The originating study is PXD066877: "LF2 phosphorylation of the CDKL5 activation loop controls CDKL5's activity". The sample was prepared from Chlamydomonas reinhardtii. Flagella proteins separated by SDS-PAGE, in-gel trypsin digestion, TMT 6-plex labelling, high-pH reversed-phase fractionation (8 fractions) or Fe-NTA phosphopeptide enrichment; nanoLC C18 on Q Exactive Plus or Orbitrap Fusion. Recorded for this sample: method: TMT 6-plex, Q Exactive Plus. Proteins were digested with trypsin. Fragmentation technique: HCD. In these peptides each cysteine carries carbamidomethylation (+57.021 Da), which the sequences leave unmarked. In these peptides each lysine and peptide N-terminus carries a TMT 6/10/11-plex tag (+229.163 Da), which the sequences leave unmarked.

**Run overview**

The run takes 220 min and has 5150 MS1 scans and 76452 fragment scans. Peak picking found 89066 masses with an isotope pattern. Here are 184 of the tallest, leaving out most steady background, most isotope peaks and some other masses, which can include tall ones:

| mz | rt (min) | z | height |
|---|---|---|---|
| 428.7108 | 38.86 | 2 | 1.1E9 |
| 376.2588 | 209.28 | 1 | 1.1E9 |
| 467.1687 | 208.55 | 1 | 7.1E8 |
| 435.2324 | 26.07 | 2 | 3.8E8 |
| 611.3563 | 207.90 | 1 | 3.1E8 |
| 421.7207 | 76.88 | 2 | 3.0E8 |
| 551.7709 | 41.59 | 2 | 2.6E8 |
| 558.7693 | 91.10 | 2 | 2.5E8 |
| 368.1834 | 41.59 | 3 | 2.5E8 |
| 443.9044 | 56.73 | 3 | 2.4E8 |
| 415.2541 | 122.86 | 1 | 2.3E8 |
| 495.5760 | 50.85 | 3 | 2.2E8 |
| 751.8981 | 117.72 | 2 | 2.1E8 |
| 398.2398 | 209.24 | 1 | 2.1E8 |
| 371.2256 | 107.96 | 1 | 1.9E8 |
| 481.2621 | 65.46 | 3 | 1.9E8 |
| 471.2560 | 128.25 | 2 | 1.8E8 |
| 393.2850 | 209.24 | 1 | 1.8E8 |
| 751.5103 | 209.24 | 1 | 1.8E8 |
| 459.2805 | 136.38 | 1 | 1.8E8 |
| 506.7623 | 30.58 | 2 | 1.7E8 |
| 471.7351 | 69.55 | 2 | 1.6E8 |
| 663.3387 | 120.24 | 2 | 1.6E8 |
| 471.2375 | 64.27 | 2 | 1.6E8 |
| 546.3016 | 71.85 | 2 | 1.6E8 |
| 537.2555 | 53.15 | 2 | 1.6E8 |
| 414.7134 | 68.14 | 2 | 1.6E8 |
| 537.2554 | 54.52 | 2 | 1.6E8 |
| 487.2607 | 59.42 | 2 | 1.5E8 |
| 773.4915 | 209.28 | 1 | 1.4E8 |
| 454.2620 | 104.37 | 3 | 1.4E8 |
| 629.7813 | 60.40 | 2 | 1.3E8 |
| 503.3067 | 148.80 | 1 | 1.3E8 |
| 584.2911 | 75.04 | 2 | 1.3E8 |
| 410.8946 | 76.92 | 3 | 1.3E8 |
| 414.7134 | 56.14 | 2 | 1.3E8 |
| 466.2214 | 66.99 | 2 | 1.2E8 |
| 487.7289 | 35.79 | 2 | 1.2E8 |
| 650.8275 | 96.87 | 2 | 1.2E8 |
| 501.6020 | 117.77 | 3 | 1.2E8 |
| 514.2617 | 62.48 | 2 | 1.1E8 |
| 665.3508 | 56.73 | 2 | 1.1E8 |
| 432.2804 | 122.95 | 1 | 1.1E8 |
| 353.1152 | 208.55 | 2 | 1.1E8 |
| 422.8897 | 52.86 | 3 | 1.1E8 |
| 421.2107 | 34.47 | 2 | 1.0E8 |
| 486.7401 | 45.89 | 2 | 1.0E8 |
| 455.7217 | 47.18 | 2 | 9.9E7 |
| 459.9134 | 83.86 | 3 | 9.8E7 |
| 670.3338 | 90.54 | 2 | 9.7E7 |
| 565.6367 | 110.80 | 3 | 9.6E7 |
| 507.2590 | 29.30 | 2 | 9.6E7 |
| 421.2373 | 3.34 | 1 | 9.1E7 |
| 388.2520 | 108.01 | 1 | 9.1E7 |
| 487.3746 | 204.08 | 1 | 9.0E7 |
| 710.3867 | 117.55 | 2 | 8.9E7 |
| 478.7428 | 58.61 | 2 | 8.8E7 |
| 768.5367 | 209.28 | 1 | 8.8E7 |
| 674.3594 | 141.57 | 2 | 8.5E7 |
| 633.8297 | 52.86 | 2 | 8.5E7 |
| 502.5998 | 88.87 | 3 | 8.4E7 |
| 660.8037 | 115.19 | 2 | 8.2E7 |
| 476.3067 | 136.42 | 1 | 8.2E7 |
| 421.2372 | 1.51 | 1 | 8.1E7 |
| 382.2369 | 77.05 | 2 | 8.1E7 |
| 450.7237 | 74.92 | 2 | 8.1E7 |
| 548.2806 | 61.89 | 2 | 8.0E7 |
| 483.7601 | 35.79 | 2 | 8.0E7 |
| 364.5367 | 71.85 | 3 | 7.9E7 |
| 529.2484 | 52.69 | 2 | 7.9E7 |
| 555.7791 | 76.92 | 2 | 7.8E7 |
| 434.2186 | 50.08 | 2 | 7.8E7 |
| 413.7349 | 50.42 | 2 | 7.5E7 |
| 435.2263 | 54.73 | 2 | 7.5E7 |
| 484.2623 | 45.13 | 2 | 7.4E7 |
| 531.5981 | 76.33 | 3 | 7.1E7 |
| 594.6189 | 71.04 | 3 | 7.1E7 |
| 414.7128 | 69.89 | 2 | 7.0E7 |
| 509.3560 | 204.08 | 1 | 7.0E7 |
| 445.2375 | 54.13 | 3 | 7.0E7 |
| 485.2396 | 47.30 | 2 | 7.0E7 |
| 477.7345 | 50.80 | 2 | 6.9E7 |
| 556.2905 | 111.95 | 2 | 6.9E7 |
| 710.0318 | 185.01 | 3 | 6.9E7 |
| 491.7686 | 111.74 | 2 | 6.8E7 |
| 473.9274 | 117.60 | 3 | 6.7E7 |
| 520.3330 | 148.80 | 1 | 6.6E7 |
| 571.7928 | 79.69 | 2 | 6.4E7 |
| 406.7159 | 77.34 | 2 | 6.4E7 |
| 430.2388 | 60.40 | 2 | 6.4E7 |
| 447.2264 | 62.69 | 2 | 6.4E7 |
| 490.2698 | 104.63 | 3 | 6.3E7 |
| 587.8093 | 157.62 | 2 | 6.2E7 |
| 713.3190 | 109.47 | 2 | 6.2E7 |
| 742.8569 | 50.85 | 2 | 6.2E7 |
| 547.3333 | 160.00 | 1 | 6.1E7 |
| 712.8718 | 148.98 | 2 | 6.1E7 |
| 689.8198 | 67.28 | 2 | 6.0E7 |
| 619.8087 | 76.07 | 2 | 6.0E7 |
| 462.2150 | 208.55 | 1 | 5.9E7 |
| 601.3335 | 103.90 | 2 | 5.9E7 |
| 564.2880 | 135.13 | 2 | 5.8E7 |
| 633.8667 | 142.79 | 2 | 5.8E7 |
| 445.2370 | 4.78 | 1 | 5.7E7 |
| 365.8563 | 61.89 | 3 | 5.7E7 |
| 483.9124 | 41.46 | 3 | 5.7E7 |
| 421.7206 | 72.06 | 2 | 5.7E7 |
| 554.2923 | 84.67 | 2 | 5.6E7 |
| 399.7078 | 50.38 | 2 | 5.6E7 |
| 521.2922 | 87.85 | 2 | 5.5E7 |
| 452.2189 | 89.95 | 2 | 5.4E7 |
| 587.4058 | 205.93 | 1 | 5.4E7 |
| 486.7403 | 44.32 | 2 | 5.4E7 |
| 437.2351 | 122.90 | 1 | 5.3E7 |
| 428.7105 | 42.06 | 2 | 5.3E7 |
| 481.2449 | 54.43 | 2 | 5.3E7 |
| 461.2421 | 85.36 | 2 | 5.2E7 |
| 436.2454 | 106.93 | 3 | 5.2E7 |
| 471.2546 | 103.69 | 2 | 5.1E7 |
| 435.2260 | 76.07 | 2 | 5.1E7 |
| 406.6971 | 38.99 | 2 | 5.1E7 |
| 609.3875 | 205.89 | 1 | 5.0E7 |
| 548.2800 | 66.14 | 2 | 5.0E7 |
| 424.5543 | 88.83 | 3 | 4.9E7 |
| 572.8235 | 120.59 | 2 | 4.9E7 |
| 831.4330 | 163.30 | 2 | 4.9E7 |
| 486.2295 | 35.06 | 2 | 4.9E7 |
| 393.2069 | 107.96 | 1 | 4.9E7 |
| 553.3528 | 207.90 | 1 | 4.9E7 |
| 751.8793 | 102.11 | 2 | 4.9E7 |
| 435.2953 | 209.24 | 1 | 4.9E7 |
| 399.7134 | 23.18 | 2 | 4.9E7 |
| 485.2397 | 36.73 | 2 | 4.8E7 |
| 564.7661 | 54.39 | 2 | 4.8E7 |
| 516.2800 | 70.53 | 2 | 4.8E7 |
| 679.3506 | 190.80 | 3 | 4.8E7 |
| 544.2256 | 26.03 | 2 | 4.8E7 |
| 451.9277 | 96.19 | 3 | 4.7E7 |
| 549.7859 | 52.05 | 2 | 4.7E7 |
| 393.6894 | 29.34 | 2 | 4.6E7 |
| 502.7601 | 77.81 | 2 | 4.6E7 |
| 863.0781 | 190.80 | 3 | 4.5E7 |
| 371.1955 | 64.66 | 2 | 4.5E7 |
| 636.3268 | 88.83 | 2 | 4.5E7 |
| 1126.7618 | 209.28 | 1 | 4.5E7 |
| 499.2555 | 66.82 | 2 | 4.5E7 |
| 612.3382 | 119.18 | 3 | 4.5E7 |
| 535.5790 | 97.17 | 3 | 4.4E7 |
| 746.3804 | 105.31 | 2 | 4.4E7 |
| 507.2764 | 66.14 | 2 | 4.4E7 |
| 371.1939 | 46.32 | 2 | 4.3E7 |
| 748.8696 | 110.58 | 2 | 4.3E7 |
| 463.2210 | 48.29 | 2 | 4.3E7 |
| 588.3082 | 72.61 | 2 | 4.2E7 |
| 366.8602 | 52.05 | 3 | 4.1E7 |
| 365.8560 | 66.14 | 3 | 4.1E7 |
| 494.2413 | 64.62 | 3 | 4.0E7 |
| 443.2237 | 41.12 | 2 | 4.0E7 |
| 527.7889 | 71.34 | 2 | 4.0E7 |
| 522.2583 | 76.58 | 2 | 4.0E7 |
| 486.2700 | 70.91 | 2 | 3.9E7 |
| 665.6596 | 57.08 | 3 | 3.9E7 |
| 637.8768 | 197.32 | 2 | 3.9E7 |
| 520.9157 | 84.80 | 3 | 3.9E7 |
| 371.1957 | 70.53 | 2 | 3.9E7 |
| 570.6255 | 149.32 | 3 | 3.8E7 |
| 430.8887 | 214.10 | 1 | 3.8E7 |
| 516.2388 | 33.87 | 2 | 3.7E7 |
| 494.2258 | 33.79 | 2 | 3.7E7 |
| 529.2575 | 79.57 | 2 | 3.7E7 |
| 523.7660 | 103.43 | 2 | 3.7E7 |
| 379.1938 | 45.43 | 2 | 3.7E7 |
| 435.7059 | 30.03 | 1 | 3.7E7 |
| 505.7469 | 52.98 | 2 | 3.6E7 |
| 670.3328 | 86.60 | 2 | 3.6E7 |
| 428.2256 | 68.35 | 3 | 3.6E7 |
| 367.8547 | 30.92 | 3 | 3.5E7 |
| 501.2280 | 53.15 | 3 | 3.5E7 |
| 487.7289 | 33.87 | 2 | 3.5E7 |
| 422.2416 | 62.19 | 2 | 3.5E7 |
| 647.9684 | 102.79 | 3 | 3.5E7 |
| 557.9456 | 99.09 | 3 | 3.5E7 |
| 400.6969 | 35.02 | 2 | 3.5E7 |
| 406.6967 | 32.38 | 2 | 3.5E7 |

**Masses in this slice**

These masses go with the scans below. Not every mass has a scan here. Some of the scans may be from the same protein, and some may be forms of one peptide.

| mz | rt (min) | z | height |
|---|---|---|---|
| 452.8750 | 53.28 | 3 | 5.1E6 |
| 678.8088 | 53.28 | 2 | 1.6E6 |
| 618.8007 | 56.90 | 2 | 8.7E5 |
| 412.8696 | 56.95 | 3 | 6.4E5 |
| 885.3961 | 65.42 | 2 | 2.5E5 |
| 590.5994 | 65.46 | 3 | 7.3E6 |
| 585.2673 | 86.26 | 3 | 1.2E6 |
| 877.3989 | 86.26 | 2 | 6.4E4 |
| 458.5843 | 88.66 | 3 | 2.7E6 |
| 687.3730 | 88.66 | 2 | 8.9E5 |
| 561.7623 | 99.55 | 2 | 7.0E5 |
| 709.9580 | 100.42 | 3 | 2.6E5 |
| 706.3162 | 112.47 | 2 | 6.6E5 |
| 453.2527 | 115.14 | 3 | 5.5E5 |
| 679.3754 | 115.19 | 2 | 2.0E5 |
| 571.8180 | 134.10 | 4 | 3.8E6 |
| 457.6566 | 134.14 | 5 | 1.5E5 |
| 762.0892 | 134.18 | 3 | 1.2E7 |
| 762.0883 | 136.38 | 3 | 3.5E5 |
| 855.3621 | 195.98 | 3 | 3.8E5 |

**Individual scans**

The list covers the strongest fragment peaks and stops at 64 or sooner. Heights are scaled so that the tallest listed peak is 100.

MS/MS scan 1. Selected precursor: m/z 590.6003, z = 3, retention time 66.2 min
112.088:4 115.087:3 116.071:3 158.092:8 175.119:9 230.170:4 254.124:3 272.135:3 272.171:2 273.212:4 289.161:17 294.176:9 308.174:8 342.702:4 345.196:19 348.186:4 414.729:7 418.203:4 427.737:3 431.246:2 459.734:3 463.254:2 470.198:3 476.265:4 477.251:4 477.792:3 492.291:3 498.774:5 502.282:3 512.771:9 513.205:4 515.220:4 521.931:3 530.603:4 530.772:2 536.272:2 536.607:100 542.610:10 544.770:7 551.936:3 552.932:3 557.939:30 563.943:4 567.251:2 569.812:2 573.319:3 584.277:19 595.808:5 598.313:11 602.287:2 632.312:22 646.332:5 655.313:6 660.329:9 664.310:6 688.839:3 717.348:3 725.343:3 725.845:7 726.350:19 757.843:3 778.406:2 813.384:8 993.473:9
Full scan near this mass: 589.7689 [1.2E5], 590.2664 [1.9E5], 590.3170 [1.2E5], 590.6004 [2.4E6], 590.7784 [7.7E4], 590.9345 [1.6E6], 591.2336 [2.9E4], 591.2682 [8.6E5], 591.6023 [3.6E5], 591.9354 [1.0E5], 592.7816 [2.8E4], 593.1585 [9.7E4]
Proposed sequence: DNRPM(ox)SAAPS(ph)EGGR - 0.99
Matched peaks: immonium R-NH3 112.088; y1-NH3 158.092; y1 175.119; intact tag 230.170; y3-NH3 272.135; y3 289.161; b3^2 308.174; b1 345.196; b4-NH3^2 348.186; y4 418.203; a2 431.246; b8^2 544.770; precursor-H3PO4^3 557.939; y6-H3PO4 584.277; b3-NH3 598.313; y7-H3PO4 655.313; y13-H3PO4^2 664.310; y8-H3PO4 726.350; y9-H3PO4 813.384

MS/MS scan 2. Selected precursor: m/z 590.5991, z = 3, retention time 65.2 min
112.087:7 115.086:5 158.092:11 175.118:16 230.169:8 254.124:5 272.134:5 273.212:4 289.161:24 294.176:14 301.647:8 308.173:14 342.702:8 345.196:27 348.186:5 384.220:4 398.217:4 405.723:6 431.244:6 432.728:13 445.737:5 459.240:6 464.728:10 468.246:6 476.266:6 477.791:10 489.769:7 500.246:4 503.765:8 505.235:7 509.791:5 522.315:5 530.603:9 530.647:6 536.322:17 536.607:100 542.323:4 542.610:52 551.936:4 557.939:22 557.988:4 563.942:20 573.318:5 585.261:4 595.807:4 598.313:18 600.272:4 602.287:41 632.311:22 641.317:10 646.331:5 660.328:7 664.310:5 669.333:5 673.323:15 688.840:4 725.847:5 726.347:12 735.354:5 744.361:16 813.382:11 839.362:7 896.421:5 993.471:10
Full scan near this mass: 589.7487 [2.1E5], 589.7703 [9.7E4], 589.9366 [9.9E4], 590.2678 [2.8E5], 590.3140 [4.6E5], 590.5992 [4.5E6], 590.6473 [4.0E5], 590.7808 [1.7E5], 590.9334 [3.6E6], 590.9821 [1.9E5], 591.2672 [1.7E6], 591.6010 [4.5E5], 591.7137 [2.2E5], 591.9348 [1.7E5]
The same precursor as scan 1. A modification may sit on another residue here, which would move the fragments between the two sites. The peaks in common include scan 1's b1, b3^2, y1 and y3.
Proposed sequence: DNRPM(ox)S(ph)AAPSEGGR - 0.99
Matched peaks: immonium R-NH3 112.087; y1-NH3 158.092; y1 175.118; intact tag 230.169; y3-NH3 272.134; y3 289.161; y6^2 301.647; b3^2 308.173; b1 345.196; b4-NH3^2 348.186; a2 431.244; b2 459.240; b6-H3PO4^2 464.728; b7-H3PO4^2 500.246; y5 505.235; precursor-H3PO4^3 557.939; y6-NH3 585.261; b3-NH3 598.313; y6 602.287; y13-H3PO4^2 664.310; y7 673.323; y8-H2O 726.347; y8 744.361; y9-H3PO4 813.382

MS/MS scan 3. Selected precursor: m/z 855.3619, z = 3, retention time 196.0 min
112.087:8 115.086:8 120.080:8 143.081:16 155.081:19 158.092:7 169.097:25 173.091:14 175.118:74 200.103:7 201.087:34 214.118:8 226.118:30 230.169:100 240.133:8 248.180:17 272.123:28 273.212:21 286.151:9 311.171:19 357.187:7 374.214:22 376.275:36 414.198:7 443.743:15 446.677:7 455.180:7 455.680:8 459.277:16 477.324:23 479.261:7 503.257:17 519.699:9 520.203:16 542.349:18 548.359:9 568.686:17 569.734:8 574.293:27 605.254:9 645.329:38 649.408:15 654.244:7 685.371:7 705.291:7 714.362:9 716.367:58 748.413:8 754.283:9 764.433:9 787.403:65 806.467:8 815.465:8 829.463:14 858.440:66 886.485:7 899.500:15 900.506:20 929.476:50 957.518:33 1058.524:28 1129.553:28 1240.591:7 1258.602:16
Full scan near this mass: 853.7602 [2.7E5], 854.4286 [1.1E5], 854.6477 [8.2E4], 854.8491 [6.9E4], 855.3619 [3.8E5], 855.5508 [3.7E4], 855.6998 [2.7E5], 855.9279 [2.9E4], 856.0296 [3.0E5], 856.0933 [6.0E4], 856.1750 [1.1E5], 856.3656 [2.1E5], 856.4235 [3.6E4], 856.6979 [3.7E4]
Proposed sequence: not identified

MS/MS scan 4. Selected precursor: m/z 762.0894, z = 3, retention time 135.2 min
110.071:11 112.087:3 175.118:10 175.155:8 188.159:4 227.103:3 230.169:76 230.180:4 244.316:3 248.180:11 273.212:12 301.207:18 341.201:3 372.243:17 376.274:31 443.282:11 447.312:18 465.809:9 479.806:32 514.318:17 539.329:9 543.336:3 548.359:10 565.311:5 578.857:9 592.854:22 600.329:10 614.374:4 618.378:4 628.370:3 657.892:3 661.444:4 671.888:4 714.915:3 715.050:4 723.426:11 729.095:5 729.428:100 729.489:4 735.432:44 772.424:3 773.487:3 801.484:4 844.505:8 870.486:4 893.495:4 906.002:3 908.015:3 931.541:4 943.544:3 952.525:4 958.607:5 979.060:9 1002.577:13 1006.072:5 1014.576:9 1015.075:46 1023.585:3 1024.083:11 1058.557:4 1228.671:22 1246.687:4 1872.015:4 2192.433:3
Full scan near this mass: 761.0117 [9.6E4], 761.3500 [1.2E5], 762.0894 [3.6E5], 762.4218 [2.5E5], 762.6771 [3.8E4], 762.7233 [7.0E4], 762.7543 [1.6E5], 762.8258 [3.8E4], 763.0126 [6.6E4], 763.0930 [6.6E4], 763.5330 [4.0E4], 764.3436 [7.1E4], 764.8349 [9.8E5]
Proposed sequence: AAAASKPEASGGS(ph)LTAK - 0.95
Matched peaks: internal PE 227.103; intact tag 230.169; a1 273.212; b1 301.207; b2 372.243; y1 376.274; b3 443.282; y2 447.312; b6^2 479.806; b4 514.318; y3 548.359; b8^2 592.854; b9^2 628.370; y4 661.444; b10^2 671.888; precursor-H3PO4^3 729.428; y7-H3PO4 844.505; b15-H3PO4^2 870.486; b16-H3PO4^2 906.002; y15-H3PO4^2 908.015; y8-H3PO4 931.541; y16-H3PO4^2 943.544; b6 958.607; y9-H3PO4 1002.577; y11-H3PO4 1228.671

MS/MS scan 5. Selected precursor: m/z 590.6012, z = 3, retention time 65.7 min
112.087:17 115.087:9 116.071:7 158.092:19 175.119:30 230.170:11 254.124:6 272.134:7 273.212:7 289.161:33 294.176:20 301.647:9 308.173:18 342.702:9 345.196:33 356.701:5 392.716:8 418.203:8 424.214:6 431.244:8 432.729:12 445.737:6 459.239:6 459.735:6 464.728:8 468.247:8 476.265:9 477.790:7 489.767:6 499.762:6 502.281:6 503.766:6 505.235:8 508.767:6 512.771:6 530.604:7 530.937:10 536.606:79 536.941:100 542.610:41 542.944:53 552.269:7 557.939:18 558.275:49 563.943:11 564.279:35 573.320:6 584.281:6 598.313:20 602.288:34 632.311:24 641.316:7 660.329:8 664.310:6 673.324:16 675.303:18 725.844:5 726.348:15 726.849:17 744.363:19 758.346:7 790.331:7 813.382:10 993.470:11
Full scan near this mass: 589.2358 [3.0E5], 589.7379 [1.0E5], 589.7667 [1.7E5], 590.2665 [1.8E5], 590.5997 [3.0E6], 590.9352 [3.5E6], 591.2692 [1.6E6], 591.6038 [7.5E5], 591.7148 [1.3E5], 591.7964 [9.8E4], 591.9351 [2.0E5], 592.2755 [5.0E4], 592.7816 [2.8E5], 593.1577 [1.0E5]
Same precursor as scan 1. A modification may sit on another residue here, which would move the fragments between the two sites. Recurring here: scan 1's b1, b3^2, y1, y3 and y4.
Proposed sequence: DNRPM(ox)S(ph)AAPSEGGR - 0.99
Matched peaks: immonium R-NH3 112.087; y1-NH3 158.092; y1 175.119; intact tag 230.170; y3-NH3 272.134; y3 289.161; y6^2 301.647; b3^2 308.173; b1 345.196; b4^2 356.701; y4 418.203; a2 431.244; b2 459.239; b6-H3PO4^2 464.728; y5 505.235; precursor-H3PO4^3 557.939; y6-H2O 584.281; b3-NH3 598.313; y6 602.288; y13-H3PO4^2 664.310; y7 673.324; y8-H2O 726.348; y8 744.363; y9-H3PO4 813.382

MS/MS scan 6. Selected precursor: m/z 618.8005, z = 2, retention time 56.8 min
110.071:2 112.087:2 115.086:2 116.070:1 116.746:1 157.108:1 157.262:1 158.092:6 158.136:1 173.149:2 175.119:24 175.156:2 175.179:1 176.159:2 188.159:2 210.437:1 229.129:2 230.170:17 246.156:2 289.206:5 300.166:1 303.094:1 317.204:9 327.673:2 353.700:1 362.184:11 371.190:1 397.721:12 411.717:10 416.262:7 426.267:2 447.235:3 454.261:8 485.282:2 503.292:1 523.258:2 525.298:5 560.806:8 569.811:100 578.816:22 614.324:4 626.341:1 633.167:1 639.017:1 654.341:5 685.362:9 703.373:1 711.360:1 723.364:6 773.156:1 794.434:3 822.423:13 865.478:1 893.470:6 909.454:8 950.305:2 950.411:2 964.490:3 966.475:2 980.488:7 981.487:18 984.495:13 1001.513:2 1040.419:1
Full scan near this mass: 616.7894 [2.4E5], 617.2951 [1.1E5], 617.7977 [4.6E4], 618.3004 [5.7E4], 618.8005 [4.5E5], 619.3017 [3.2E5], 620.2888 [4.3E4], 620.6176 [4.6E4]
Proposed sequence: SHAES(ph)VAAR - 0.99
Matched peaks: immonium H 110.071; immonium R-NH3 112.087; y1-H2O 157.108; y1-NH3 158.092; y1 175.119; y2-NH3 229.129; intact tag 230.170; y2 246.156; a1 289.206; y3-NH3 300.166; b1 317.204; b4^2 327.673; b5-H3PO4^2 362.184; b6-H3PO4^2 411.717; y4 416.262; a2 426.267; b7-H3PO4^2 447.235; b2 454.261; y5-H3PO4 485.282; b3 525.298; precursor-H3PO4^2 569.811; y6-H3PO4 614.324; a4 626.341; b4 654.341; y7-H3PO4 685.362; b5-H3PO4 723.364; b6-H3PO4 822.423; b7-H3PO4 893.470

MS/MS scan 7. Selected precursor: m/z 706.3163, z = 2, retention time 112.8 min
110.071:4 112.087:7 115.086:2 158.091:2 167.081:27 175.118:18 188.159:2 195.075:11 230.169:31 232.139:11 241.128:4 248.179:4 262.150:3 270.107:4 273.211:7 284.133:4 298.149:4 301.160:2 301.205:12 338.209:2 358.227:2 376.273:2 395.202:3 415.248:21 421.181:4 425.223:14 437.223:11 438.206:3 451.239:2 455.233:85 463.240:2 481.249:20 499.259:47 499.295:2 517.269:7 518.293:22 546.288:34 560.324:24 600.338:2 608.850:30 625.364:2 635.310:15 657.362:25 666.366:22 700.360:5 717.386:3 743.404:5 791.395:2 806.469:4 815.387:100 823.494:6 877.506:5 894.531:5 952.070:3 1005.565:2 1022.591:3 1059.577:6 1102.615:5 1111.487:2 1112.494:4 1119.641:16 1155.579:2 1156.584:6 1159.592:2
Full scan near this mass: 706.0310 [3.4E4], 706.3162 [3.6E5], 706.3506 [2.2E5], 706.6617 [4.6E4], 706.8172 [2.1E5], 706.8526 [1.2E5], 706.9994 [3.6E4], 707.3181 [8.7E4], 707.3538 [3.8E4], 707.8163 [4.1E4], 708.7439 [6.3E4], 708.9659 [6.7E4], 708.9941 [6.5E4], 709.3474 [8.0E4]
Proposed sequence: AGGMPGDPTS(ph)GR - 0.70 / AGGMPGDPT(ph)SGR - 0.25
These differ only in where the modification sits.
Matched peaks, taking the likeliest candidate: immonium R-NH3 112.087; y1-NH3 158.091; y1 175.118; intact tag 230.169; y2 232.139; internal PGD 270.107; a1 273.211; y3-H3PO4 301.160; b1 301.205; b2 358.227; b3 415.248; y5-H3PO4 499.259; a4 518.293; b4 546.288; b6 700.360; b7 815.387

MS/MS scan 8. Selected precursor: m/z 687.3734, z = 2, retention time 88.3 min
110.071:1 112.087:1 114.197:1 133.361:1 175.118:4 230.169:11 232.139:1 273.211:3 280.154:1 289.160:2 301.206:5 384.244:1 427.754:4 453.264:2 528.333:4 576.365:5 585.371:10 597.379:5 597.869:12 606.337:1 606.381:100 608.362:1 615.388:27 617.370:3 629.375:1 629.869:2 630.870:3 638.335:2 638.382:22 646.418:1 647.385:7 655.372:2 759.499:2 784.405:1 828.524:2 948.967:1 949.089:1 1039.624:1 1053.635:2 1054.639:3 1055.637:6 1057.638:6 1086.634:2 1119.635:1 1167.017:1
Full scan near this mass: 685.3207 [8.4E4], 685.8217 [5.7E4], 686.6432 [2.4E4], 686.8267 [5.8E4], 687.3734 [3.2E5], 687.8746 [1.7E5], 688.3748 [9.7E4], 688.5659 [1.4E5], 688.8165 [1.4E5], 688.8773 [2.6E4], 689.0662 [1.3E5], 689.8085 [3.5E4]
Proposed sequence: AM(ox)S(ph)IKGGR - 0.99
Matched peaks: immonium R-NH3 112.087; y1 175.118; intact tag 230.169; y2 232.139; a1 273.211; y3 289.160; b1 301.206; b2-CH4SO 384.244; precursor-H3PO4^2 638.382; y4 646.418; precursor-CH4SO^2 655.372; y5 759.499; y6-H3PO4 828.524

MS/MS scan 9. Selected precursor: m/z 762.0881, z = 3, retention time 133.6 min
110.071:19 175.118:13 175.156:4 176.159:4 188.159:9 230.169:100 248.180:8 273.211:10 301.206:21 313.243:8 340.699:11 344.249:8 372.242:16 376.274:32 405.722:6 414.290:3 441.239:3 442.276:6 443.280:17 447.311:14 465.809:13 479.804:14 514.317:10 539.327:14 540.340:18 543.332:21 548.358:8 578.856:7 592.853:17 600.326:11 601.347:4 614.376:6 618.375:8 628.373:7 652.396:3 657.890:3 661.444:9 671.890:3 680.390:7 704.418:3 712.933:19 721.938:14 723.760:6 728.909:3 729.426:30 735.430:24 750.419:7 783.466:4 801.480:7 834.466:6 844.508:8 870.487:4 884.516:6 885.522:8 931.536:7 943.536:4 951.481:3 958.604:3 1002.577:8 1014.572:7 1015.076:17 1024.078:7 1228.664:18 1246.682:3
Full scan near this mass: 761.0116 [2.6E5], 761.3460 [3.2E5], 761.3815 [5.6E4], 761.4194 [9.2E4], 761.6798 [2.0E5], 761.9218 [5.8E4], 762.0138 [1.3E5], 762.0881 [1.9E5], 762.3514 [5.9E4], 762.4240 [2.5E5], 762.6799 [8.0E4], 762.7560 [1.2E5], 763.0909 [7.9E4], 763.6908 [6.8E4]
Same precursor as scan 4, but 2 min earlier. The peaks in common include that scan's b6^2, b8^2, b9^2, b10^2, y1, y2, y3 and y4.
Proposed sequence: AAAASKPEASGGS(ph)LTAK - 0.98
Matched peaks: intact tag 230.169; a1 273.211; b1 301.206; a2 344.249; b2 372.242; y1 376.274; y5-H2O^2 405.722; b3 443.280; y2 447.311; b6^2 479.804; b4 514.317; y3 548.358; b8^2 592.853; b5 601.347; b9^2 628.373; y4 661.444; b10^2 671.890; b12^2 728.909; precursor-H3PO4^3 729.426; y7-H3PO4 844.508; b15-H3PO4^2 870.487; y8-H3PO4 931.536; y16-H3PO4^2 943.536; b6 958.604; y9-H3PO4 1002.577; y11-H3PO4 1228.664

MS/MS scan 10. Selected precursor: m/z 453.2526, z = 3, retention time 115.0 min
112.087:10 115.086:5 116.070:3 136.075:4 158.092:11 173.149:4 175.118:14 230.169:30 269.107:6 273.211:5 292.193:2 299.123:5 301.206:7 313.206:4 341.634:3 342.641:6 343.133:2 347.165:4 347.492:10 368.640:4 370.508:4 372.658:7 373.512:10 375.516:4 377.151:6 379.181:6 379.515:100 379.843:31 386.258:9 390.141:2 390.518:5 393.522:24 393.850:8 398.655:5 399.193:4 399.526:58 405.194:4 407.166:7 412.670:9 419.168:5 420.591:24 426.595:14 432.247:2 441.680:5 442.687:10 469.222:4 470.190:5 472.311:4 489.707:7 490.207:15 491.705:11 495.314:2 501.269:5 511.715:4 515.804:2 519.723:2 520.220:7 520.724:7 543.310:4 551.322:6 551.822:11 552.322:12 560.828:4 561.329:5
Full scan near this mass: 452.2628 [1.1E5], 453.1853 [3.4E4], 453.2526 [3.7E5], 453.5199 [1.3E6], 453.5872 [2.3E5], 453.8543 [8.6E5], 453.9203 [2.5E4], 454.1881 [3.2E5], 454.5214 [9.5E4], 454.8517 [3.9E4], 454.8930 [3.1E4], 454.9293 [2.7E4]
Proposed sequence: AMS(ph)IKGGR - 0.90
Matched peaks: immonium R-NH3 112.087; y1-NH3 158.092; y1 175.118; intact tag 230.169; a1 273.211; b1 301.206; precursor-H3PO4^3 420.591; b2 432.247; b3-H3PO4 501.269

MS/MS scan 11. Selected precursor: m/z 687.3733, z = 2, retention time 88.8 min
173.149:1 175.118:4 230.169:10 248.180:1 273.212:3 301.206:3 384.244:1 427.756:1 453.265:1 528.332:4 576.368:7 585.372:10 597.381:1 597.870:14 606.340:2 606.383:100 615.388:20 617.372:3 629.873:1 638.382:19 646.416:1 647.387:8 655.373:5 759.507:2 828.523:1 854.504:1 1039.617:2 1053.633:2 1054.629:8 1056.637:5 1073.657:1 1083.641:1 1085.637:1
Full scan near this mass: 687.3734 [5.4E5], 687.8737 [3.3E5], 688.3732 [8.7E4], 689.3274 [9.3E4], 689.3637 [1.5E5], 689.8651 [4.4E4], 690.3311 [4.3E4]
Same precursor as scan 8. The peaks in common include scan 8's b1, y1, y4 and y5.
Proposed sequence: AM(ox)S(ph)IKGGR - 0.90
Matched peaks: y1 175.118; intact tag 230.169; a1 273.212; b1 301.206; b2-CH4SO 384.244; precursor-H3PO4^2 638.382; y4 646.416; precursor-CH4SO^2 655.373; y5 759.507; y6-H3PO4 828.523

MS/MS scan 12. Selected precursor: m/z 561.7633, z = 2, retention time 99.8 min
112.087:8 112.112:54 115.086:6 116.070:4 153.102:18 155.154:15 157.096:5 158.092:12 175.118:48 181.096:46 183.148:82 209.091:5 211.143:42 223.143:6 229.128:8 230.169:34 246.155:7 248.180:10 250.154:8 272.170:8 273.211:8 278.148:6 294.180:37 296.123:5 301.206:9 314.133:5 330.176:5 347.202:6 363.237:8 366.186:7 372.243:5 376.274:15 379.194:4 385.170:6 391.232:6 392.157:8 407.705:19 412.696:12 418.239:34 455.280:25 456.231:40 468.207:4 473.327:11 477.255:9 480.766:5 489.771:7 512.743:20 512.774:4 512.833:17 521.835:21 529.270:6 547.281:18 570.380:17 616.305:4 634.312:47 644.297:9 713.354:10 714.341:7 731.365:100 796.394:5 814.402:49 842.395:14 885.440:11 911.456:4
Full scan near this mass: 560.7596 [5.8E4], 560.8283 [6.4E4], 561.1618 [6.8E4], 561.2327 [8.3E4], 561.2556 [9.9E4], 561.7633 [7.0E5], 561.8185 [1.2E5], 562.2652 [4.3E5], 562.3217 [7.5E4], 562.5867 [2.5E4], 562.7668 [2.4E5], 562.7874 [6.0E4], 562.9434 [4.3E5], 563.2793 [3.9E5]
Proposed sequence: no reliable match

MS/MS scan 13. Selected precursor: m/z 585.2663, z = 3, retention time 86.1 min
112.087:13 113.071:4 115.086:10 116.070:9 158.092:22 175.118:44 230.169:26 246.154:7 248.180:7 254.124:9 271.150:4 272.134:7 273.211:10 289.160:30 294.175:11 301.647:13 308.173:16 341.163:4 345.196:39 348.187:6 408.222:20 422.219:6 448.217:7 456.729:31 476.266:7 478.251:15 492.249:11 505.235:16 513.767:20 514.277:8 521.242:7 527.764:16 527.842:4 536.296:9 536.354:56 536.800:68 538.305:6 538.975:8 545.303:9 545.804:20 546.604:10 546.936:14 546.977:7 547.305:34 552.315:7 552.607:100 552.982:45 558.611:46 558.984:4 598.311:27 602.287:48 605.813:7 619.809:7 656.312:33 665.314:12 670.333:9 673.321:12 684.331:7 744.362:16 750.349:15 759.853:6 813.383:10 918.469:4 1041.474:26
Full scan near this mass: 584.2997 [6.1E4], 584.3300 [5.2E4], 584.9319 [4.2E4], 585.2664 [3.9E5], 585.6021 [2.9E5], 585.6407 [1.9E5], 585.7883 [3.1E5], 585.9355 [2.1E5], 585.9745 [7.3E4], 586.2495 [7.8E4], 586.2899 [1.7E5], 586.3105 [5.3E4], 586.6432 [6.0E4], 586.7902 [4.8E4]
Relative to scan 2, this peptide measures about 16.00 Da lighter. Recurring here: scan 2's b3^2, y1, y3, y5, y6, y6^2, y7 and y8.
Proposed sequence: DNRPMS(ph)AAPSEGGR - 0.99
Matched peaks: immonium R-NH3 112.087; y1-NH3 158.092; y1 175.118; intact tag 230.169; y3-H2O 271.150; y3-NH3 272.134; y3 289.160; y6^2 301.647; b3^2 308.173; b1 345.196; b4-NH3^2 348.187; b5^2 422.219; b6-H3PO4^2 456.729; b7-H3PO4^2 492.249; y5 505.235; y11-H3PO4^2 521.242; b8-H3PO4^2 527.764; precursor-H3PO4^3 552.607; b3-NH3 598.311; y6 602.287; b10-H3PO4^2 619.809; y7 673.321; b11-H3PO4^2 684.331; y8 744.362; y9-H3PO4 813.383; y11-H3PO4 1041.474

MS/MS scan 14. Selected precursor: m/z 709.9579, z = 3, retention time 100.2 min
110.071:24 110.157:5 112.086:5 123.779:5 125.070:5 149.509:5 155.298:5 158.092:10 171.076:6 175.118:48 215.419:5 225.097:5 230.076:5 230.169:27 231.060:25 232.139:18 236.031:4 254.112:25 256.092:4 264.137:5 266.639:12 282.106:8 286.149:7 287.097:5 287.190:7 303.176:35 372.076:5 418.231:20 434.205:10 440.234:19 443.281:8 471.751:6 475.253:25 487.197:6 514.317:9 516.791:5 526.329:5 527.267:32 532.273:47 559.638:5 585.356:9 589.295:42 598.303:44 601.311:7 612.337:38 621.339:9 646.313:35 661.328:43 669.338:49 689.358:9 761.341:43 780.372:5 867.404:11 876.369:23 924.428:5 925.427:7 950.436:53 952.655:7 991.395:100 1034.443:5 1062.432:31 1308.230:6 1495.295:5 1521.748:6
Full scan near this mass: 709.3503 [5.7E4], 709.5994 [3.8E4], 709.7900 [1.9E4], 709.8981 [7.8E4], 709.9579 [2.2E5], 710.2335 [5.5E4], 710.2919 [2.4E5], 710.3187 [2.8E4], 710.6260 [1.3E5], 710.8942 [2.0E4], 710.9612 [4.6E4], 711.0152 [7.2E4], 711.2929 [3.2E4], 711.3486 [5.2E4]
Proposed sequence: GMGGGGDDDATS(ph)EAASHAGR - 0.98
Matched peaks: immonium H 110.071; immonium R-NH3 112.086; y1-NH3 158.092; y1 175.118; internal SH 225.097; internal GGD 230.076; intact tag 230.169; internal DD 231.060; y2 232.139; y5^2 264.137; y3-NH3 286.149; internal GGGD 287.097; b1 287.190; y3 303.176; b2 418.231; y9-H3PO4^2 434.205; y4 440.234; b3 475.253; y5 527.267; b4 532.273; b5 589.295; y6 598.303; b6 646.313; y7 669.338; b7 761.341; y8-H2O 780.372; y9-H3PO4 867.404; b8 876.369; b9 991.395; a10 1034.443; b10 1062.432

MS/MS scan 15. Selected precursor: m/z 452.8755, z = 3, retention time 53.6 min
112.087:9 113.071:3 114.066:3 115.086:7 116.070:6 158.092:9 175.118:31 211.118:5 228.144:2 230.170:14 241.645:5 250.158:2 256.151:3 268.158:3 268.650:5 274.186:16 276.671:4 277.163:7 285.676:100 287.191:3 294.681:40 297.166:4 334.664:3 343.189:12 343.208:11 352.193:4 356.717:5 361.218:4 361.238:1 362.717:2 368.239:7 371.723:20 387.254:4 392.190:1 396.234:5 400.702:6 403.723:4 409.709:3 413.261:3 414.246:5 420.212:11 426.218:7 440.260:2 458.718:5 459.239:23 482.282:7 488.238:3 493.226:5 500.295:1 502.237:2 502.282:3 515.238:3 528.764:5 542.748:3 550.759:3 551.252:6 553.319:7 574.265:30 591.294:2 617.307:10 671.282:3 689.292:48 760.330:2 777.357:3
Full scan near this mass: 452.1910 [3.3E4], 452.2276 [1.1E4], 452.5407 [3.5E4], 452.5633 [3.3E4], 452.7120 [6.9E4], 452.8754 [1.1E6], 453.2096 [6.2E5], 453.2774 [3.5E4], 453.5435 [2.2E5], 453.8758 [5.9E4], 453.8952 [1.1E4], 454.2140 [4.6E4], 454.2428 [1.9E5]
Proposed sequence: GGDDDARS(ph)VR - 0.99
Matched peaks: immonium R-NH3 112.087; y1-NH3 158.092; y1 175.118; internal AR 228.144; intact tag 230.170; y4-H3PO4^2 250.158; y2 274.186; y5-H3PO4^2 285.676; b1 287.191; y5^2 334.664; y6-H3PO4^2 343.189; y3-H3PO4 343.208; y7-H3PO4^2 400.702; precursor-H3PO4^3 420.212; b7^2 458.718; b3 459.239; b8-H3PO4^2 493.226; b4 574.265; b5-H2O 671.282; b5 689.292; b6 760.330

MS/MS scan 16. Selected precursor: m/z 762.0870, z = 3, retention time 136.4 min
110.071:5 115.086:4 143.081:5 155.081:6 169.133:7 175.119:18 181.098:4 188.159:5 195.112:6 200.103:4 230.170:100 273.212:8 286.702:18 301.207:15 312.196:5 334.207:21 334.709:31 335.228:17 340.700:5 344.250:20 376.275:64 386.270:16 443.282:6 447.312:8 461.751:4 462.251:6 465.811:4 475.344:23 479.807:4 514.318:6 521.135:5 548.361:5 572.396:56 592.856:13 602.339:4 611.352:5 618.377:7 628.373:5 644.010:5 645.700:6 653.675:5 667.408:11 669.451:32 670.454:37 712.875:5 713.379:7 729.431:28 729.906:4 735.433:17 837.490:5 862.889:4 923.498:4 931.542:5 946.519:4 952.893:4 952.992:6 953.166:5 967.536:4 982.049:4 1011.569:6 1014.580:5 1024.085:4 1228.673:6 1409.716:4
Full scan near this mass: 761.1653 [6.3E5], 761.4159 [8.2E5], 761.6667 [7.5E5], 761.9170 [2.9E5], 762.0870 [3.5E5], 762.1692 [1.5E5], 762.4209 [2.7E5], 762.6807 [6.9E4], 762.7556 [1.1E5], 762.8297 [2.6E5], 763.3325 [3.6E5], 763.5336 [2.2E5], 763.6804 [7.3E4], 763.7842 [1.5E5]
Same precursor as scan 9, but 3 min later. Recurring here: scan 9's b3, b4, b6^2, b8^2, b9^2, y1, y2 and y3.
Proposed sequence: AAAASKPEASGGS(ph)LTAK - 0.60 / AAAASKPEAS(ph)GGSLTAK - 0.35
These differ only in where the modification sits.
Matched peaks, taking the likeliest candidate: intact tag 230.170; a1 273.212; b1 301.207; a2 344.250; y1 376.275; b3 443.282; y2 447.312; b6^2 479.807; b4 514.318; y3 548.361; b8^2 592.856; b9^2 628.373; precursor-H3PO4^3 729.431; y8-H3PO4 931.542; y11-H3PO4 1228.673

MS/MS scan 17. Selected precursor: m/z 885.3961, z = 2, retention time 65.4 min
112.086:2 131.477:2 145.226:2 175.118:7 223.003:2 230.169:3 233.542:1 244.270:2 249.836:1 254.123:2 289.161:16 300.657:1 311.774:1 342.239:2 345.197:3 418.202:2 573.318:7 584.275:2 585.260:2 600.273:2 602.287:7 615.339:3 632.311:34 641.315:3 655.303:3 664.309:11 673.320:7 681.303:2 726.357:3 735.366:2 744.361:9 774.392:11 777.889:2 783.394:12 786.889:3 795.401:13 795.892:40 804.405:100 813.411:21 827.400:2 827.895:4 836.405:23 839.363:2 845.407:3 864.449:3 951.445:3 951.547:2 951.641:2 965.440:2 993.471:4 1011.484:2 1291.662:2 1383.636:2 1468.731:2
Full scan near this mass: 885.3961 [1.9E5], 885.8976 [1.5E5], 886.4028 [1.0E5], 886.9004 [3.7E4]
The same neutral mass as scan 1, at another charge. A modification may sit on another residue here, which would move the fragments between the two sites. The peaks in common include that scan's b1, y1, y3 and y4.
Proposed sequence: DNRPM(ox)S(ph)AAPSEGGR - 0.99
Matched peaks: immonium R-NH3 112.086; y1 175.118; intact tag 230.169; y3 289.161; b1 345.197; y4 418.202; y6-H2O 584.275; y6-NH3 585.260; y6 602.287; b3 615.339; y13-H3PO4^2 664.309; y7 673.320; y8-H2O 726.357; y8 744.361; precursor-H3PO4^2 836.405; b11-H3PO4 1383.636

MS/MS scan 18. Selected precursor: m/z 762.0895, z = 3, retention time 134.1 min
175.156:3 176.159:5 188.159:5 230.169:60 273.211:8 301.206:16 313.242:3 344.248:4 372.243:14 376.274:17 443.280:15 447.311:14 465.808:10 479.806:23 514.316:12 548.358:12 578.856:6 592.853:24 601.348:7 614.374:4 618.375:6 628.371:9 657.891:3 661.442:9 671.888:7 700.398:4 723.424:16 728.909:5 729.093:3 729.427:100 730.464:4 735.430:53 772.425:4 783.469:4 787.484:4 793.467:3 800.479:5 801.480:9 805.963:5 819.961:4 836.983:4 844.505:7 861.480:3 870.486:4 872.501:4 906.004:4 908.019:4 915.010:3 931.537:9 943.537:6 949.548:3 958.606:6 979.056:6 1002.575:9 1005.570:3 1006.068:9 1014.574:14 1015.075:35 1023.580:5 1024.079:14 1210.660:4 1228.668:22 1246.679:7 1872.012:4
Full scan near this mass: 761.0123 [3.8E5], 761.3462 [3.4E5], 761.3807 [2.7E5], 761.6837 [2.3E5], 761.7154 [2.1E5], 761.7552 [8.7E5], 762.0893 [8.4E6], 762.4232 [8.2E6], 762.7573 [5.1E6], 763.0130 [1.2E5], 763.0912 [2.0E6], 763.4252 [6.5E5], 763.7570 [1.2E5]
The same precursor as scan 4. The peaks in common include scan 4's b6^2, b8^2, b9^2, b10^2, y1, y2, y3 and y4.
Proposed sequence: AAAASKPEASGGS(ph)LTAK - 0.99
Matched peaks: intact tag 230.169; a1 273.211; b1 301.206; a2 344.248; b2 372.243; y1 376.274; b3 443.280; y2 447.311; b6^2 479.806; b4 514.316; y3 548.358; b8^2 592.853; b5 601.348; b9^2 628.371; y4 661.442; b10^2 671.888; b11^2 700.398; b12^2 728.909; precursor-H3PO4^3 729.427; y5-H3PO4 730.464; y6-H3PO4 787.484; y12-H3PO4^2 793.467; b14-H3PO4^2 819.961; y13-H3PO4^2 836.983; y7-H3PO4 844.505; b15-H3PO4^2 870.486; y14-H3PO4^2 872.501; b16-H3PO4^2 906.004; y15-H3PO4^2 908.019; y8-H3PO4 931.537; y16-H3PO4^2 943.537; b6 958.606; y9-H3PO4 1002.575; y11-H3PO4 1228.668

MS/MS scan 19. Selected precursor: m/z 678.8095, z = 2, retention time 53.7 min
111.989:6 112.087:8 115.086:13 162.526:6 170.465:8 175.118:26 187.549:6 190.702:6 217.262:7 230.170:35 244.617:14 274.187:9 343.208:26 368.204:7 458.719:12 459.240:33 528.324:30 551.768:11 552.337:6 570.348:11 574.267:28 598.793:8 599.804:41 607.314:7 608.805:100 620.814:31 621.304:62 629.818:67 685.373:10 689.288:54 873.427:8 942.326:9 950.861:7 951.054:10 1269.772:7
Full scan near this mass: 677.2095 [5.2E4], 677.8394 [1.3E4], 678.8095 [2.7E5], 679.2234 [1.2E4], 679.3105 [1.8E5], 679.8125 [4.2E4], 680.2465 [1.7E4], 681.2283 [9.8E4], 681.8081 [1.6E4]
Same neutral mass as scan 15, at another charge and at about the same time. Recurring here: scan 15's b3, b4, b5, b7^2, y1 and y2.
Proposed sequence: GGDDDARS(ph)VR - 0.99
Matched peaks: immonium R-NH3 112.087; y1 175.118; intact tag 230.170; y2 274.187; y3-H3PO4 343.208; b7^2 458.719; b3 459.240; y5-H3PO4 570.348; b4 574.267; precursor-H3PO4^2 629.818; y6-H3PO4 685.373; b5 689.288

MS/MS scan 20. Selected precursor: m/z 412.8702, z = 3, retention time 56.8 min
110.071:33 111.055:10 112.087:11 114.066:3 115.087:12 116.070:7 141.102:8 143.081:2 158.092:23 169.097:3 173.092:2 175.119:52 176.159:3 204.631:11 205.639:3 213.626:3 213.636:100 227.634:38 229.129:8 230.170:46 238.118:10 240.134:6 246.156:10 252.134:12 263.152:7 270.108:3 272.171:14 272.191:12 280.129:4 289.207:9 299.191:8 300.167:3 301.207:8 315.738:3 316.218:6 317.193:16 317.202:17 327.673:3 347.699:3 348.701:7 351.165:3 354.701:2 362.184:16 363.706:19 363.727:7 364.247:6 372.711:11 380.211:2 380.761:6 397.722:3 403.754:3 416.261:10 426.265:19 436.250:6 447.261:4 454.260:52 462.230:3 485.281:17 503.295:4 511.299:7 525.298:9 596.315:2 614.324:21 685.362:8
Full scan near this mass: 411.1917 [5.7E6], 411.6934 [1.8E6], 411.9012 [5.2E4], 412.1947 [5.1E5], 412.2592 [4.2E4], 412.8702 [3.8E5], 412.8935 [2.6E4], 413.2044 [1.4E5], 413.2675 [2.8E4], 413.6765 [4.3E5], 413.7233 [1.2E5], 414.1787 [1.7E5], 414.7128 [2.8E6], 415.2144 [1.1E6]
Same neutral mass as scan 6, in a different charge state and at about the same time. The peaks in common include scan 6's b1, b2, b3, b4^2, y1, y2 and y4.
Proposed sequence: SHAES(ph)VAAR - 0.99
Matched peaks: immonium H 110.071; immonium R-NH3 112.087; internal AA-CO 115.087; internal AA 143.081; y1-NH3 158.092; y1 175.119; b2^2 227.634; y2-NH3 229.129; intact tag 230.170; y2 246.156; b3^2 263.152; a1 289.207; y3-NH3 300.167; y3 317.193; b1 317.202; b4^2 327.673; b5-H3PO4^2 362.184; precursor-H3PO4^3 380.211; y4 416.261; a2 426.265; b2-H2O 436.250; b2 454.260; y5-H3PO4 485.281; b3 525.298; y6-H3PO4 614.324; y7-H3PO4 685.362

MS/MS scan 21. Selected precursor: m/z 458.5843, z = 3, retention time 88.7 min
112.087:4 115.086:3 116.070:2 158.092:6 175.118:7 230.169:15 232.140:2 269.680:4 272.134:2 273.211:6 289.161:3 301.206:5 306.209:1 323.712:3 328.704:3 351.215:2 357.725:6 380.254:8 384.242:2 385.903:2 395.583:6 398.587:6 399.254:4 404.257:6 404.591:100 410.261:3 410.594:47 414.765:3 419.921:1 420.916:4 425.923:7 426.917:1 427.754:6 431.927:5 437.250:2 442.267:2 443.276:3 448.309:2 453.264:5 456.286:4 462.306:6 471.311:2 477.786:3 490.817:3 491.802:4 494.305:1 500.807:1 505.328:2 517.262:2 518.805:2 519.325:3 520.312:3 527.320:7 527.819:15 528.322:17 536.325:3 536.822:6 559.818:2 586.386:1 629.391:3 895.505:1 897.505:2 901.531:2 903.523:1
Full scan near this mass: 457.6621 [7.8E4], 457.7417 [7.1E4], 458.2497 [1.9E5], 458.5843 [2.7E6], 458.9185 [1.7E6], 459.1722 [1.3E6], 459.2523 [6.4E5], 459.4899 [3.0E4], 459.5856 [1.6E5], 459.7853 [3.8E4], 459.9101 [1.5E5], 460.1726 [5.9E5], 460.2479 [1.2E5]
Same neutral mass as scan 8, in a different charge state and at about the same time. The peaks in common include scan 8's b1, y1, y2 and y3.
Proposed sequence: AM(ox)S(ph)IKGGR - 0.90
Matched peaks: immonium R-NH3 112.087; y1-NH3 158.092; y1 175.118; intact tag 230.169; y2 232.140; y3-NH3 272.134; a1 273.211; y3 289.161; b1 301.206; y4^2 323.712; y5^2 380.254; b2-CH4SO 384.242; y6-H3PO4^2 414.765; precursor-H3PO4^3 425.923; precursor-CH4SO^3 437.250; b5-H3PO4^2 494.305; b3-H3PO4 517.262; y4-NH3 629.391

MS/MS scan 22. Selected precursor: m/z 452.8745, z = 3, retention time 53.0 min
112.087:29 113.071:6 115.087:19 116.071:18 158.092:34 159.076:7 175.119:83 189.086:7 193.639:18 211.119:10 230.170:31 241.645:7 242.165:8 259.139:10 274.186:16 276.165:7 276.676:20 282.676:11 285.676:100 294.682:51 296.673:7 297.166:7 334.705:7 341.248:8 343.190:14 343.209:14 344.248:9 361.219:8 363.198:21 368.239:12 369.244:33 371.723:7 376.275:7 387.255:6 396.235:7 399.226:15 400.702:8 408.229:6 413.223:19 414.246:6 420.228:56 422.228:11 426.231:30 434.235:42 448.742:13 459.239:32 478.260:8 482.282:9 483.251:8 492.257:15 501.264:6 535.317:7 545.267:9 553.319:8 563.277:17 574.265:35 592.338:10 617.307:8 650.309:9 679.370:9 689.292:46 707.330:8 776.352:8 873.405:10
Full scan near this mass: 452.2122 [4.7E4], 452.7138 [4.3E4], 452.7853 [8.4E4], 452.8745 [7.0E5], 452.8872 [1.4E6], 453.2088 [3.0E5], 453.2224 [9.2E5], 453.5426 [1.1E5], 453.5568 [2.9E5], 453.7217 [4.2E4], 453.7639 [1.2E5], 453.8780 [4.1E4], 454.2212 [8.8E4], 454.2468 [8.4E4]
Same neutral mass as scan 19, in a different charge state. Shared peaks include that scan's b3, b4, b5, y1 and y2.
Proposed sequence: GGDDDARS(ph)VR - 0.99
Matched peaks: immonium R-NH3 112.087; y1-NH3 158.092; y1 175.119; intact tag 230.170; y2 274.186; y5-H3PO4^2 285.676; y6-H3PO4^2 343.190; y3-H3PO4 343.209; y7-H3PO4^2 400.702; b3 459.239; b4 574.265; y5-H2O 650.309; b5 689.292

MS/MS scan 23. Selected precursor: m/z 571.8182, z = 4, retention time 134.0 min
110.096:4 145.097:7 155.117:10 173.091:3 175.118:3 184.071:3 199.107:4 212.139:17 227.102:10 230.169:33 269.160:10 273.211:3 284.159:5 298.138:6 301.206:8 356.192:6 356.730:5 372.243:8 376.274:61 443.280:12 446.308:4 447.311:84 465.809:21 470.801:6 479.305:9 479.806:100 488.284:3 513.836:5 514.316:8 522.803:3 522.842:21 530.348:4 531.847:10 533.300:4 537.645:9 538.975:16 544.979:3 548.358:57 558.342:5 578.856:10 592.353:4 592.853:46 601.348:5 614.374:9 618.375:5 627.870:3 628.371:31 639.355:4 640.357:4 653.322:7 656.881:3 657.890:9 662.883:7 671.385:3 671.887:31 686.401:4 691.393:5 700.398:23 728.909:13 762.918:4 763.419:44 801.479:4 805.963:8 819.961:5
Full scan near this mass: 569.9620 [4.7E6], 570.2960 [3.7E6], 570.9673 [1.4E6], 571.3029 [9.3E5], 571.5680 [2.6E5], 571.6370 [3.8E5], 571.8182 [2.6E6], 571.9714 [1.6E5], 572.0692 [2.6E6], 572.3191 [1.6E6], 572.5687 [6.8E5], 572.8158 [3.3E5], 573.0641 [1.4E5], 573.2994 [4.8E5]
Same neutral mass as scan 9, in a different charge state and at about the same time. The peaks in common include scan 9's b6^2, b8^2, b9^2, b10^2, b12^2, y1, y2 and y3.
Proposed sequence: AAAASKPEASGGS(ph)LTAK - 0.95 / AAAASKPEAS(ph)GGSLTAK - 0.05
These differ only in where the modification sits.
Matched peaks, taking the likeliest candidate: internal TA-CO 145.097; internal TA 173.091; internal PE-CO 199.107; internal PE 227.102; intact tag 230.169; a1 273.211; internal PEA 298.138; b1 301.206; b2 372.243; y1 376.274; b3 443.280; y2 447.311; b6-H2O^2 470.801; b6^2 479.806; b4 514.316; y3-H2O 530.348; y3 548.358; b8^2 592.853; b5 601.348; b9^2 628.371; b10-H2O^2 662.883; internal SKPE 671.385; b10^2 671.887; b11-H2O^2 691.393; b11^2 700.398; b12^2 728.909; b13-H3PO4^2 763.419; b14-H3PO4^2 819.961

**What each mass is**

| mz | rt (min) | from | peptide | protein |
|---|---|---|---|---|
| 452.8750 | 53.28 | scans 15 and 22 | GGDDDARS(ph)VR | BOP5 |
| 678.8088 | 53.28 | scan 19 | GGDDDARS(ph)VR | BOP5 |
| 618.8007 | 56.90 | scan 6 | SHAES(ph)VAAR | BOP5 |
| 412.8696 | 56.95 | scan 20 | SHAES(ph)VAAR | BOP5 |
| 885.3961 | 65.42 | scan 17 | DNRPM(ox)S(ph)AAPSEGGR | BOP5 |
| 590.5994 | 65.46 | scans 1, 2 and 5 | DNRPM(ox)S(ph)AAPSEGGR | BOP5 |
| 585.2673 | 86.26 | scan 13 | DNRPMS(ph)AAPSEGGR | BOP5 |
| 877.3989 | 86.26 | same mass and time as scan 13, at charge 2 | DNRPMS(ph)AAPSEGGR | BOP5 |
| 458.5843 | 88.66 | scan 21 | AM(ox)S(ph)IKGGR | BOP5 |
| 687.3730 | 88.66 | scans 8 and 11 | AM(ox)S(ph)IKGGR | BOP5 |
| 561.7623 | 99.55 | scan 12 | unknown | - |
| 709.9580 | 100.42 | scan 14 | GMGGGGDDDATS(ph)EAASHAGR | BOP5 |
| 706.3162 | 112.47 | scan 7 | AGGMPGDPTS(ph)GR (site uncertain) | BOP5 |
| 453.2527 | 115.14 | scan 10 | AMS(ph)IKGGR | BOP5 |
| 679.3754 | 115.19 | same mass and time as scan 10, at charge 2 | AMS(ph)IKGGR | BOP5 |
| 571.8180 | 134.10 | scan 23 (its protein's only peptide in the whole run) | AAAASKPEASGGS(ph)LTAK (site uncertain) | Cilia- and flagella-associated protein 36 (A0A2K3DD80) (rests on one peptide) |
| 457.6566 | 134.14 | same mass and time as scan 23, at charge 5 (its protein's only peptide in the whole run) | AAAASKPEASGGS(ph)LTAK (site uncertain) | Cilia- and flagella-associated protein 36 (A0A2K3DD80) (rests on one peptide) |
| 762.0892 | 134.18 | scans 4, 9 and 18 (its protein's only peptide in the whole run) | AAAASKPEASGGS(ph)LTAK | Cilia- and flagella-associated protein 36 (A0A2K3DD80) (rests on one peptide) |
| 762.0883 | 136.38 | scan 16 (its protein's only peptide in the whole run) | AAAASKPEASGGS(ph)LTAK (site uncertain) | Cilia- and flagella-associated protein 36 (A0A2K3DD80) (rests on one peptide) |
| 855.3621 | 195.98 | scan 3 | unknown | - |

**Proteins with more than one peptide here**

- Scans 1, 2, 5, 6, 7, 8, 10, 11, 13, 14, 15, 17, 19, 20, 21 and 22: 6 peptides of Dynein axonemal intermediate chain 4 (BOP5, Q5XPS1). These scans cover residues 338-349, 464-506 and 539-556 of its 1057 residues.